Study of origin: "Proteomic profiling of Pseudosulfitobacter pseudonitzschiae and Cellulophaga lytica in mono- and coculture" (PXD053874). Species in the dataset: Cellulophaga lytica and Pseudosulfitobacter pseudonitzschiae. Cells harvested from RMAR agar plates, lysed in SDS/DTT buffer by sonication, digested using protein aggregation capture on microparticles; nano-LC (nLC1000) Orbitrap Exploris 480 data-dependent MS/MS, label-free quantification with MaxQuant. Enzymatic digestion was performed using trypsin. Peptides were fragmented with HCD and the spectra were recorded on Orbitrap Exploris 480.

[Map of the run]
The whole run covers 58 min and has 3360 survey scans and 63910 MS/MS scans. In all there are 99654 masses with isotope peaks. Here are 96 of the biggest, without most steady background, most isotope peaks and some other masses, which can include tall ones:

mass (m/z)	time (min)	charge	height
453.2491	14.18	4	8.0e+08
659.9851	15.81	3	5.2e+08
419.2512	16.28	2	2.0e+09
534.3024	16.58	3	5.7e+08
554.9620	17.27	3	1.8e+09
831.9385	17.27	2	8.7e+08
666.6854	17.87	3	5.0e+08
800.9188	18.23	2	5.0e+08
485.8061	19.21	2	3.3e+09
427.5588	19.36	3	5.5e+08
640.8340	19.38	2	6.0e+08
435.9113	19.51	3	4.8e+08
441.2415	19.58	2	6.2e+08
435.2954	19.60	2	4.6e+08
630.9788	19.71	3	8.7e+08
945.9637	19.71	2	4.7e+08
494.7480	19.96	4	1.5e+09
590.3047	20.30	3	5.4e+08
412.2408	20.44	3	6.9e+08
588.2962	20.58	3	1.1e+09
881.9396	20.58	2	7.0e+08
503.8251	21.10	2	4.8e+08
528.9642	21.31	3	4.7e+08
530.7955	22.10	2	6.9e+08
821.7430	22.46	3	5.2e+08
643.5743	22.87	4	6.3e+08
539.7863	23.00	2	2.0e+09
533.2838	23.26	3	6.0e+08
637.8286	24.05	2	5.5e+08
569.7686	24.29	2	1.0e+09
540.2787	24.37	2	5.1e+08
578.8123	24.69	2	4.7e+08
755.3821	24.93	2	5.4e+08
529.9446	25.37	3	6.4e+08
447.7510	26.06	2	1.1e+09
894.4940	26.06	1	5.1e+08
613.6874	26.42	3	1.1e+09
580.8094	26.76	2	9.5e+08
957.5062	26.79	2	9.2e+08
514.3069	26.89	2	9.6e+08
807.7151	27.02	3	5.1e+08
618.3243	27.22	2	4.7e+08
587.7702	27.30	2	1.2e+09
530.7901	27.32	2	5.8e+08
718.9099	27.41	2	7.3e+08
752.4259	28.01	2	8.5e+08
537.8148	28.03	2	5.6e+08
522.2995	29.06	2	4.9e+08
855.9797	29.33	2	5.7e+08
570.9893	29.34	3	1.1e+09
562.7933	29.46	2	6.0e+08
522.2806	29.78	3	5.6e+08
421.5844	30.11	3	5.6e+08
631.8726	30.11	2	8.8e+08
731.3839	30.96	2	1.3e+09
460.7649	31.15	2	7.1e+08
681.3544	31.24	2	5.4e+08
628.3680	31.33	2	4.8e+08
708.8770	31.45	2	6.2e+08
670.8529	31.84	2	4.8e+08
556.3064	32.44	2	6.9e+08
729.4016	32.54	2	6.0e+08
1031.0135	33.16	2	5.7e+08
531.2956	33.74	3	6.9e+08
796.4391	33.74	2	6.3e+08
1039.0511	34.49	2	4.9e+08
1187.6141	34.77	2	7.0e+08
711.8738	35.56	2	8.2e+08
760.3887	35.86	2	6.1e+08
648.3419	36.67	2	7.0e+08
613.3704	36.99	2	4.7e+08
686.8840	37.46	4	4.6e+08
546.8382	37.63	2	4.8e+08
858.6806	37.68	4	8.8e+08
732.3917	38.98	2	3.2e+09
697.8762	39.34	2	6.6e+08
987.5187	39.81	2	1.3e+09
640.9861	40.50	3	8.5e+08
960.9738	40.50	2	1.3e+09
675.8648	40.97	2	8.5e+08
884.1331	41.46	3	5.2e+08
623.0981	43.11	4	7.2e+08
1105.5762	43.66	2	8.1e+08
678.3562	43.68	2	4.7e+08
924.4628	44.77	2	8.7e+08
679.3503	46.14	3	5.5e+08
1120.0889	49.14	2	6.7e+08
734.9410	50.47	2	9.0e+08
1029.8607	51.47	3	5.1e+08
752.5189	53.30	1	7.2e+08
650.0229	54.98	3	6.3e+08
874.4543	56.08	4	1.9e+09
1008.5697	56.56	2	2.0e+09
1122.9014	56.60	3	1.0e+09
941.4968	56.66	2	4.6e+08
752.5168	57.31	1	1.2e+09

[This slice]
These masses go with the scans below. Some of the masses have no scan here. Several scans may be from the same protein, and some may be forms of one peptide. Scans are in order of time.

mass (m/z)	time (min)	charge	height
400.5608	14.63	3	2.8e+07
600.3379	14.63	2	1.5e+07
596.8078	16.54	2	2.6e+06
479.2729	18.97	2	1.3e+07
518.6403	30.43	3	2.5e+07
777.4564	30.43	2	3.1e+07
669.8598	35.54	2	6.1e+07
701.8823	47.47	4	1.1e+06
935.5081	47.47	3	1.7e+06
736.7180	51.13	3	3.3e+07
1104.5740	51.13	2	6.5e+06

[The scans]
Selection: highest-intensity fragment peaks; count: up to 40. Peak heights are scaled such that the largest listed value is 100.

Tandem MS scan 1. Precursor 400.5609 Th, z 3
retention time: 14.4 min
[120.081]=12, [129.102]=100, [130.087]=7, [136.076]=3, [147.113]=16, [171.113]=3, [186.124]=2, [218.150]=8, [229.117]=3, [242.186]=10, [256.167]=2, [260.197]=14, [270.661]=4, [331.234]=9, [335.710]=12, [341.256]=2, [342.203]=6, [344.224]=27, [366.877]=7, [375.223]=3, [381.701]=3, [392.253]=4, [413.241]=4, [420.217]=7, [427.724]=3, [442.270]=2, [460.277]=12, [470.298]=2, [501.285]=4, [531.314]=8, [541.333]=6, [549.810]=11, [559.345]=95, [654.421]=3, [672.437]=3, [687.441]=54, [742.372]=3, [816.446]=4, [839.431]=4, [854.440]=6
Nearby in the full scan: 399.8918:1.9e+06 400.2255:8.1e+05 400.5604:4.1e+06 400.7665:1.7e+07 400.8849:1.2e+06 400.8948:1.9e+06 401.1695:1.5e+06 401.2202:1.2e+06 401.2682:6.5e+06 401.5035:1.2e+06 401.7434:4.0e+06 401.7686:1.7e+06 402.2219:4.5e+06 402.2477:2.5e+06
Peptide: TPGKGEVGVDLK (prob. 90%)
Protein: Outer membrane insertion C-terminal signal (Celly_1643, F0RAC3)
Explained peaks: 147.11 -> y_1 | 260.20 -> y_2 | 375.22 -> y_3 | 531.31 -> y_5 | 816.45 -> y_8 | 501.29 -> y_10++ | 549.81 -> y_11++ | 366.88 -> y_11+++ | 129.10 -> y_1-H2O | 130.09 -> y_1-NH3 | 242.19 -> y_2-H2O | 171.11 -> a_2

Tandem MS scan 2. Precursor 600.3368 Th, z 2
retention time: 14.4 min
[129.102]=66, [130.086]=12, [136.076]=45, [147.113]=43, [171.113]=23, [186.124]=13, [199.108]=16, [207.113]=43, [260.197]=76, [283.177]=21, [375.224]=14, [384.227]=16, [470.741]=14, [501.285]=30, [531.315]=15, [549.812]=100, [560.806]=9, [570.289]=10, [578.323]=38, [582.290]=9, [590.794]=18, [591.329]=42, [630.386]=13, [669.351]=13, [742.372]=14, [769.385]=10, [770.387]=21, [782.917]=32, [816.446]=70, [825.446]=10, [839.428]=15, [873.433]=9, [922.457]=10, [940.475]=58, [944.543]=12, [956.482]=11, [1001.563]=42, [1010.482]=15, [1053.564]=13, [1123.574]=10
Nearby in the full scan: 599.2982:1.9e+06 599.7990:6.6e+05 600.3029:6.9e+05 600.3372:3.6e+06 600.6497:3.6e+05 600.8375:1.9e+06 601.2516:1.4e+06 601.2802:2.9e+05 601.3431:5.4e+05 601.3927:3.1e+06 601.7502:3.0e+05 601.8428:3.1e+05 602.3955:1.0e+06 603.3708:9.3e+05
Same neutral mass as scan 1, in a different charge state and at about the same time. Recurring here: that scan's y_1, y_2, y_3, y_5, y_8, y_10++ and y_11++.
Peptide: TPGKGEVGVDLK (prob. 99%)
Protein: Outer membrane insertion C-terminal signal (Celly_1643, F0RAC3)
Explained peaks: 147.11 -> y_1 | 260.20 -> y_2 | 375.22 -> y_3 | 531.32 -> y_5 | 630.39 -> y_6 | 816.45 -> y_8 | 944.54 -> y_9 | 1001.56 -> y_10 | 501.29 -> y_10++ | 549.81 -> y_11++ | 199.11 -> b_2 | 384.23 -> b_4 | 570.29 -> b_6 | 669.35 -> b_7 | 825.45 -> b_9 | 940.48 -> b_10 | 470.74 -> b_10++ | 1053.56 -> b_11 | 129.10 -> y_1-H2O | 130.09 -> y_1-NH3 | 922.46 -> b_10-H2O | 171.11 -> a_2 | 591.33 -> p-H2O++ | 186.12 -> GK internal | 283.18 -> PGK internal

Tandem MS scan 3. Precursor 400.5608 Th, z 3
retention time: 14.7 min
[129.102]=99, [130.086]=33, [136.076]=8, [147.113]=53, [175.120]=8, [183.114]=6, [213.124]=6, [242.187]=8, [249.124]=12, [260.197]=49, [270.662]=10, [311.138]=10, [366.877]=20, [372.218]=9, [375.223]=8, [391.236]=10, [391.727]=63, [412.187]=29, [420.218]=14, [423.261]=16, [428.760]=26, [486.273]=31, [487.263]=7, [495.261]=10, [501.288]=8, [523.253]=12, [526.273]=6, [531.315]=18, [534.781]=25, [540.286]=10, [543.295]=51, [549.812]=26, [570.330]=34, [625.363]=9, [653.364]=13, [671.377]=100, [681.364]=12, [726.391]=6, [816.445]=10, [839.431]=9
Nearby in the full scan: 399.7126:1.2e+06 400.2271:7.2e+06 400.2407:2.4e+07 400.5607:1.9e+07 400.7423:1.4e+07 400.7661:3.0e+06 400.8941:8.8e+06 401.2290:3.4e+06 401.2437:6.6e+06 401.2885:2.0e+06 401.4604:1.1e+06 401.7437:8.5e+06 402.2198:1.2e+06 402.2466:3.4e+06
Same precursor as scan 1 and at about the same time. The peaks in common include scan 1's y_1, y_2, y_3, y_5, y_8, y_10++, y_11++ and y_11+++.
Peptide: TPGKGEVGVDLK (prob. 99%)
Protein: Outer membrane insertion C-terminal signal (Celly_1643, F0RAC3)
Explained peaks: 147.11 -> y_1 | 260.20 -> y_2 | 375.22 -> y_3 | 531.32 -> y_5 | 816.45 -> y_8 | 501.29 -> y_10++ | 549.81 -> y_11++ | 366.88 -> y_11+++ | 129.10 -> y_1-H2O | 130.09 -> y_1-NH3 | 242.19 -> y_2-H2O

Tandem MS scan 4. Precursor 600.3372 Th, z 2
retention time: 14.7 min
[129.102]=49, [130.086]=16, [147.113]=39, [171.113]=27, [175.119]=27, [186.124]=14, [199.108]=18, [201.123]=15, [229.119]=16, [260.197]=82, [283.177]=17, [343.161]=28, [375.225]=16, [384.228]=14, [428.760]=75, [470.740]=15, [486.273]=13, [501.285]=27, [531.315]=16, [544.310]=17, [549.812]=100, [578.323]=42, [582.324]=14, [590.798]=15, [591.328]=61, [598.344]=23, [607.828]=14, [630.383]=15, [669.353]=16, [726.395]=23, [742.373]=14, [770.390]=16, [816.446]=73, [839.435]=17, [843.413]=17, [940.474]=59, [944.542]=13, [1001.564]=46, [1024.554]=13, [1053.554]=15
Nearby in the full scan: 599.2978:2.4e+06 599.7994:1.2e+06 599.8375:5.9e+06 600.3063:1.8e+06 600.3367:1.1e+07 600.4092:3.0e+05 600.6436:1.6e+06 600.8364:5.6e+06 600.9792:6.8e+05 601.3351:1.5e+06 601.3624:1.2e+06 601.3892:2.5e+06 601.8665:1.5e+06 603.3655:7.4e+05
The same neutral mass as scan 3, at another charge and at about the same time. Recurring here: scan 3's y_1, y_2, y_3, y_5, y_8, y_10++ and y_11++.
Peptide: TPGKGEVGVDLK (prob. 99%)
Protein: Outer membrane insertion C-terminal signal (Celly_1643, F0RAC3)
Explained peaks: 147.11 -> y_1 | 260.20 -> y_2 | 375.23 -> y_3 | 531.32 -> y_5 | 630.38 -> y_6 | 816.45 -> y_8 | 944.54 -> y_9 | 1001.56 -> y_10 | 501.29 -> y_10++ | 549.81 -> y_11++ | 199.11 -> b_2 | 384.23 -> b_4 | 669.35 -> b_7 | 940.47 -> b_10 | 470.74 -> b_10++ | 1053.55 -> b_11 | 129.10 -> y_1-H2O | 130.09 -> y_1-NH3 | 171.11 -> a_2 | 591.33 -> p-H2O++ | 186.12 -> GK internal | 201.12 -> EV-CO internal | 229.12 -> EV internal | 283.18 -> PGK internal | 343.16 -> GEVG internal

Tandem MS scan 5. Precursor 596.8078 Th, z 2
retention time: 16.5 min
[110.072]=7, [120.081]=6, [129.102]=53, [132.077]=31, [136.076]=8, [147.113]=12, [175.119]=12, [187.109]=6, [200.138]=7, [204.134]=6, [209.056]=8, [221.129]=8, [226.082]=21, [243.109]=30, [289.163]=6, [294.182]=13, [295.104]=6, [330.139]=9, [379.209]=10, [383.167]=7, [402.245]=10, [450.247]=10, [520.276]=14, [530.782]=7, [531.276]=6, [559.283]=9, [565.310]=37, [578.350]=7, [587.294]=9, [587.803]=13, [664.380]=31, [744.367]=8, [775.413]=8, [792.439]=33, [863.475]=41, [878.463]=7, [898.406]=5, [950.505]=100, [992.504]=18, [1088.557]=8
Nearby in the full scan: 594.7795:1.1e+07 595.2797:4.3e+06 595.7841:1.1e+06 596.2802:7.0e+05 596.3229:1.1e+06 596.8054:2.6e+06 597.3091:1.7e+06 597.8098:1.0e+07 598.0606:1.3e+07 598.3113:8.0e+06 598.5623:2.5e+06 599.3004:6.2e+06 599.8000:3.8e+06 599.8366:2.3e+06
Peptide: NQSAQVYLNR (prob. 99%)
Protein: Outer membrane insertion C-terminal signal (Celly_1643, F0RAC3)
Explained peaks: 175.12 -> y_1 | 289.16 -> y_2 | 402.25 -> y_3 | 565.31 -> y_4 | 664.38 -> y_5 | 792.44 -> y_6 | 863.48 -> y_7 | 950.51 -> y_8 | 243.11 -> b_2 | 330.14 -> b_3 | 775.41 -> y_6-NH3 | 530.78 -> y_9-H2O++ | 531.28 -> y_9-NH3++ | 226.08 -> b_2-NH3 | 383.17 -> b_4-H2O | 587.80 -> p-H2O++ | 136.08 -> Y immonium

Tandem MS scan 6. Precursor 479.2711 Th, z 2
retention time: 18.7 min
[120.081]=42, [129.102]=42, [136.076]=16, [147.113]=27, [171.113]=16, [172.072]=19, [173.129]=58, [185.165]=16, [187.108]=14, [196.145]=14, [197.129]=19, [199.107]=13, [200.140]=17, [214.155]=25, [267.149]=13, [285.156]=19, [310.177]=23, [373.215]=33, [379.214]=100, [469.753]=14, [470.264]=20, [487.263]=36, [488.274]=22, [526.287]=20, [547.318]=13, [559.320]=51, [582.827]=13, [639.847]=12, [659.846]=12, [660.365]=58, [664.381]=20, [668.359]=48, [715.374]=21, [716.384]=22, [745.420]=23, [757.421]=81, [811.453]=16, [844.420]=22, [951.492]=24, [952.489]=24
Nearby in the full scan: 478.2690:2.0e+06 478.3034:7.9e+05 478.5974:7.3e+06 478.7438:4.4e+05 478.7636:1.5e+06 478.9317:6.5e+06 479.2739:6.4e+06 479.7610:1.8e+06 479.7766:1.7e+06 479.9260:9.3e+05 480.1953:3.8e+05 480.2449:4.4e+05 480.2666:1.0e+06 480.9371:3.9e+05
Peptide: SIPTAAIER (prob. 95%)
Protein: Outer membrane insertion C-terminal signal (Celly_1643, F0RAC3)
Explained peaks: 559.32 -> y_5 | 660.37 -> y_6 | 757.42 -> y_7 | 379.21 -> y_7++ | 470.26 -> b_5 | 173.13 -> a_2

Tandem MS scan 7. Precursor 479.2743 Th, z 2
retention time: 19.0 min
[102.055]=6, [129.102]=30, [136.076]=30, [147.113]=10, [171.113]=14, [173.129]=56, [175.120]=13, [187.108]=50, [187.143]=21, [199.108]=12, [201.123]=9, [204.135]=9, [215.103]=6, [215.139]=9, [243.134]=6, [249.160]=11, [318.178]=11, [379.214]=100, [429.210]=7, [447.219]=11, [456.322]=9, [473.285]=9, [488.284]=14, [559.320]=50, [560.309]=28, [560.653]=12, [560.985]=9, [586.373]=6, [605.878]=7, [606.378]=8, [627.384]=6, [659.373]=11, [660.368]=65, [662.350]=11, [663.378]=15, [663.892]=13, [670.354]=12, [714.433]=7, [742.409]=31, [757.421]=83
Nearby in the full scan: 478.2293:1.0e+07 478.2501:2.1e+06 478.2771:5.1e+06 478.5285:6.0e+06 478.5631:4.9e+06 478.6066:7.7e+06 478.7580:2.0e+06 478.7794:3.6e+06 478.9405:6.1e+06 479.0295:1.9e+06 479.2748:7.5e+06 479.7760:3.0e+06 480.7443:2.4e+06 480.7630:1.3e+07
Same precursor as scan 6 and at about the same time. The peaks in common include that scan's y_5, y_6, y_7 and y_7++.
Peptide: SIPTAAIER (prob. 99%)
Protein: Outer membrane insertion C-terminal signal (Celly_1643, F0RAC3)
Explained peaks: 175.12 -> y_1 | 488.28 -> y_4 | 559.32 -> y_5 | 660.37 -> y_6 | 757.42 -> y_7 | 379.21 -> y_7++ | 201.12 -> b_2 | 173.13 -> a_2 | 171.11 -> PT-CO internal | 199.11 -> PT internal | 215.14 -> IE-CO internal | 243.13 -> IE internal | 102.06 -> E immonium
Further peaks fit a co-eluting peptide: YIKEQIVIENGK (3+), giving 147.11 -> y_1 | 204.14 -> y_2 | 318.18 -> y_3 | 447.22 -> y_4 | 560.31 -> y_5 | 659.37 -> y_6 | 662.35 -> b_5

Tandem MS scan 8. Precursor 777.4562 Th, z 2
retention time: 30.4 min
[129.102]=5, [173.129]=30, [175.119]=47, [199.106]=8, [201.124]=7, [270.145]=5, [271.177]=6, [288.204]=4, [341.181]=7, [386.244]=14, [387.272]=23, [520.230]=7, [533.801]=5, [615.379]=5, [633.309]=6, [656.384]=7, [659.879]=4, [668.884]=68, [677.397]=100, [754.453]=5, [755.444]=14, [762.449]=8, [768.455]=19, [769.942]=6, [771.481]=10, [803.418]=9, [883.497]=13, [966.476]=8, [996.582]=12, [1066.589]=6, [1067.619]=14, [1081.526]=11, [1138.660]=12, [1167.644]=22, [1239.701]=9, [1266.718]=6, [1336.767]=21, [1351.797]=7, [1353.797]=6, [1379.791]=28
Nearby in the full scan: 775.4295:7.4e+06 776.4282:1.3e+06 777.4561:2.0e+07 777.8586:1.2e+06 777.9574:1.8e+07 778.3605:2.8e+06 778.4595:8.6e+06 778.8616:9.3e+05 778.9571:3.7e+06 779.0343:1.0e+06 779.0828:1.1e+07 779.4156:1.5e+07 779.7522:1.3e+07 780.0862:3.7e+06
Against scan 7, this peptide measures about 596.36 Da heavier. Recurring here: scan 7's b_2 and y_1. Shifted by that mass, divided by the ion's charge: that scan's y_7 to 1353.80 (y_12 here), y_7++ to 677.40 (y_12++ here).
Peptide: SIPTAAIERVEVLR (prob. 90%)
Protein: Outer membrane insertion C-terminal signal (Celly_1643, F0RAC3)
Explained peaks: 175.12 -> y_1 | 288.20 -> y_2 | 387.27 -> y_3 | 615.38 -> y_5 | 771.48 -> y_6 | 1353.80 -> y_12 | 677.40 -> y_12++ | 201.12 -> b_2 | 1167.64 -> b_11 | 1266.72 -> b_12 | 1379.79 -> b_13 | 271.18 -> y_2-NH3 | 754.45 -> y_6-NH3 | 883.50 -> y_7-NH3 | 996.58 -> y_8-NH3 | 1067.62 -> y_9-NH3 | 1138.66 -> y_10-NH3 | 1239.70 -> y_11-NH3 | 1336.77 -> y_12-NH3 | 668.88 -> y_12-NH3++ | 173.13 -> a_2 | 1351.80 -> a_13 | 768.46 -> p-H2O++ | 199.11 -> PT internal | 270.15 -> PTA internal | 341.18 -> PTAA internal

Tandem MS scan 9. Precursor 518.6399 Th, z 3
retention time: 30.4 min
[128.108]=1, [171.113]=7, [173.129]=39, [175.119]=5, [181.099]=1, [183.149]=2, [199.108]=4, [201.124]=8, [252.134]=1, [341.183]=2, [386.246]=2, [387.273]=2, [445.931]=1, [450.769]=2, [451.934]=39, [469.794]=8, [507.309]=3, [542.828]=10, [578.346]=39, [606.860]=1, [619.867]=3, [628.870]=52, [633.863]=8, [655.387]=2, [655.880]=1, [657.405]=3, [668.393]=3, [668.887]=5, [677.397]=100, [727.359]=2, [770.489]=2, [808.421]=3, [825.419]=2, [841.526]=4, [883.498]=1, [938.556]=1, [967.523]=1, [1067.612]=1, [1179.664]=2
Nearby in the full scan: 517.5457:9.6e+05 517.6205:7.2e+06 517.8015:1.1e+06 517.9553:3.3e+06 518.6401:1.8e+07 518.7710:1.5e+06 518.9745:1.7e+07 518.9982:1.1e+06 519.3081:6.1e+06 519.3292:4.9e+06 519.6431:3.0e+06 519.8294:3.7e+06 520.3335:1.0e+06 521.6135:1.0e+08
The same neutral mass as scan 8, at another charge and at about the same time. Recurring here: that scan's b_2, y_1, y_3 and y_12++.
Peptide: SIPTAAIERVEVLR (prob. 99%)
Protein: Outer membrane insertion C-terminal signal (Celly_1643, F0RAC3)
Explained peaks: 175.12 -> y_1 | 387.27 -> y_3 | 386.25 -> y_6++ | 450.77 -> y_7++ | 507.31 -> y_8++ | 542.83 -> y_9++ | 578.35 -> y_10++ | 628.87 -> y_11++ | 677.40 -> y_12++ | 451.93 -> y_12+++ | 201.12 -> b_2 | 633.86 -> b_12++ | 883.50 -> y_7-NH3 | 619.87 -> y_11-H2O++ | 668.39 -> y_12-H2O++ | 668.89 -> y_12-NH3++ | 173.13 -> a_2 | 171.11 -> PT-CO internal | 181.10 -> PT-H2O internal | 199.11 -> PT internal | 341.18 -> PTAA internal

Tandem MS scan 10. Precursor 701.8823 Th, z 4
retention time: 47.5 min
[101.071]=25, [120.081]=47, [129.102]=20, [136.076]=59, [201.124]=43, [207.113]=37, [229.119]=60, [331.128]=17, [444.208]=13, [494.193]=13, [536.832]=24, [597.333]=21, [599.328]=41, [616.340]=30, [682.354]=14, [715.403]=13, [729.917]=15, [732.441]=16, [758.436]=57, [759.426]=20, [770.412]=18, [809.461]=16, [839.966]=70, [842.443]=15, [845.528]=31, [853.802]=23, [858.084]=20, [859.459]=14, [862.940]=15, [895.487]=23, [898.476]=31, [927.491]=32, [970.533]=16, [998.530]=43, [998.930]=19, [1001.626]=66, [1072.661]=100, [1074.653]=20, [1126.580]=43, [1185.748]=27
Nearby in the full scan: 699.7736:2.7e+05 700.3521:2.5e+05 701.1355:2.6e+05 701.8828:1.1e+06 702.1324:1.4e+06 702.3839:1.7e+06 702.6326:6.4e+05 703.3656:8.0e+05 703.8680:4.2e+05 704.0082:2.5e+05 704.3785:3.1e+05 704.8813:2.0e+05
Peptide: VEVLRDGASAQYGSDAIAGVINMVLKK (prob. 90%)
Protein: Outer membrane insertion C-terminal signal (Celly_1643, F0RAC3)
Explained peaks: 732.44 -> y_6 | 845.53 -> y_7 | 1001.63 -> y_9 | 1072.66 -> y_10 | 536.83 -> y_10++ | 1185.75 -> y_11 | 729.92 -> y_14++ | 758.44 -> y_15++ | 839.97 -> y_16++ | 859.46 -> y_25+++ | 229.12 -> b_2 | 927.49 -> b_9 | 998.53 -> b_10 | 1126.58 -> b_11 | 129.10 -> y_1-H2O | 895.49 -> y_17-NH3++ | 201.12 -> a_2 | 970.53 -> a_10 | 331.13 -> DGAS internal | 101.07 -> Q immonium | 136.08 -> Y immonium

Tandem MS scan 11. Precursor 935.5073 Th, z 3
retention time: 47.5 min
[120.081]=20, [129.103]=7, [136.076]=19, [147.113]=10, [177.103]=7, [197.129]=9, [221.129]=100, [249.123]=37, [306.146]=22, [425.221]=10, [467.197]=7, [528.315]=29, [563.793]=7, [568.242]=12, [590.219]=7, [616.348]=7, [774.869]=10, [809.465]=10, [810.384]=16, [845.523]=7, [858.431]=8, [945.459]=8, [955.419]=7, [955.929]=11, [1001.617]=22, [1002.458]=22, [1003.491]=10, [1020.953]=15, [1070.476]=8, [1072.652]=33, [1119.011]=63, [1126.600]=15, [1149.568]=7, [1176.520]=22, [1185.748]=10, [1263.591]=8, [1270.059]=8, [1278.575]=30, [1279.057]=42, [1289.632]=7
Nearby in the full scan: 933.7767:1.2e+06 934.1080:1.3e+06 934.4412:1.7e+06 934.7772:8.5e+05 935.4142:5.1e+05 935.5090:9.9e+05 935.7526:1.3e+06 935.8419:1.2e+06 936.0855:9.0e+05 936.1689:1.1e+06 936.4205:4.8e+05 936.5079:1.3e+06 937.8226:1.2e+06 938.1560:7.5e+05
The same neutral mass as scan 10, in a different charge state and at about the same time. The peaks in common include scan 10's b_11, y_7, y_9, y_10 and y_11.
Peptide: VEVLRDGASAQYGSDAIAGVINMVLKK (prob. 90%)
Protein: Outer membrane insertion C-terminal signal (Celly_1643, F0RAC3)
Explained peaks: 147.11 -> y_1 | 845.52 -> y_7 | 1001.62 -> y_9 | 1072.65 -> y_10 | 1185.75 -> y_11 | 1126.60 -> b_11 | 563.79 -> b_11++ | 1289.63 -> b_12 | 774.87 -> b_15++ | 810.38 -> b_16++ | 129.10 -> y_1-H2O | 528.32 -> y_10-NH3++ | 858.43 -> b_17-NH3++ | 136.08 -> Y immonium

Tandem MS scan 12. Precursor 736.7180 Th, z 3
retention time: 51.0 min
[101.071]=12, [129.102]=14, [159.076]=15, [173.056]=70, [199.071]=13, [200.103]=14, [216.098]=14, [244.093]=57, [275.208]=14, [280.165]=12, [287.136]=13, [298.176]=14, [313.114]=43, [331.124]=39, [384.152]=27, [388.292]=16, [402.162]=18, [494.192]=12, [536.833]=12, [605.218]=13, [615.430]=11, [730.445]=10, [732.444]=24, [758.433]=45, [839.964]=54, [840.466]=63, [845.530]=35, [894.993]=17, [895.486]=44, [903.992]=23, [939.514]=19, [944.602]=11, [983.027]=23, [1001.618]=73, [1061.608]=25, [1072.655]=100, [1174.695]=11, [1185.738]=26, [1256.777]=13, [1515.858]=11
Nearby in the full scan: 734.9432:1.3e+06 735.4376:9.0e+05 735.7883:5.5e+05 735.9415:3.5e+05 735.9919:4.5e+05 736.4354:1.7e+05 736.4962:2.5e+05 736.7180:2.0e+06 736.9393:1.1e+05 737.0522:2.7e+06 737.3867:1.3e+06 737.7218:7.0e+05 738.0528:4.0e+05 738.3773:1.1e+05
Relative to scan 11, the neutral mass is about 596.37 Da lighter. Shared peaks include scan 11's y_7, y_9, y_10 and y_11.
Peptide: DGASAQYGSDAIAGVINMVLKK (prob. 99%)
Protein: Outer membrane insertion C-terminal signal (Celly_1643, F0RAC3)
Explained peaks: 275.21 -> y_2 | 388.29 -> y_3 | 732.44 -> y_6 | 845.53 -> y_7 | 944.60 -> y_8 | 1001.62 -> y_9 | 1072.66 -> y_10 | 536.83 -> y_10++ | 1185.74 -> y_11 | 1256.78 -> y_12 | 1515.86 -> y_15 | 758.43 -> y_15++ | 839.96 -> y_16++ | 903.99 -> y_17++ | 939.51 -> y_18++ | 983.03 -> y_19++ | 173.06 -> b_2 | 244.09 -> b_3 | 331.12 -> b_4 | 402.16 -> b_5 | 129.10 -> y_1-H2O | 894.99 -> y_17-H2O++ | 895.49 -> y_17-NH3++ | 313.11 -> b_4-H2O | 384.15 -> b_5-H2O | 216.10 -> a_3 | 159.08 -> AS internal | 200.10 -> AQ internal | 287.14 -> SAQ internal | 101.07 -> Q immonium | 840.47 -> y_16++ isotope

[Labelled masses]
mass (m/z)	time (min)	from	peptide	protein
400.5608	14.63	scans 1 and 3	TPGKGEVGVDLK	Outer membrane insertion C-terminal signal (F0RAC3)
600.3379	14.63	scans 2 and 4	TPGKGEVGVDLK	Outer membrane insertion C-terminal signal (F0RAC3)
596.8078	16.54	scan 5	NQSAQVYLNR	Outer membrane insertion C-terminal signal (F0RAC3)
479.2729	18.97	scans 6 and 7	SIPTAAIER	Outer membrane insertion C-terminal signal (F0RAC3)
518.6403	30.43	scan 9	SIPTAAIERVEVLR	Outer membrane insertion C-terminal signal (F0RAC3)
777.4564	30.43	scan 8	SIPTAAIERVEVLR	Outer membrane insertion C-terminal signal (F0RAC3)
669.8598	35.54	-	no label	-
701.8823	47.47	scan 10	VEVLRDGASAQYGSDAIAGVINMVLKK	Outer membrane insertion C-terminal signal (F0RAC3)
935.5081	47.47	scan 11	VEVLRDGASAQYGSDAIAGVINMVLKK	Outer membrane insertion C-terminal signal (F0RAC3)
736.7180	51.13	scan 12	DGASAQYGSDAIAGVINMVLKK	Outer membrane insertion C-terminal signal (F0RAC3)
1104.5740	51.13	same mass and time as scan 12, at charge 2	DGASAQYGSDAIAGVINMVLKK	Outer membrane insertion C-terminal signal (F0RAC3)

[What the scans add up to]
- Scans 1, 2, 3, 4, 5, 6, 7, 8, 9, 10, 11 and 12: 6 peptides of Outer membrane insertion C-terminal signal (Celly_1643, F0RAC3). These scans cover residues 188-245 of its 877 residues.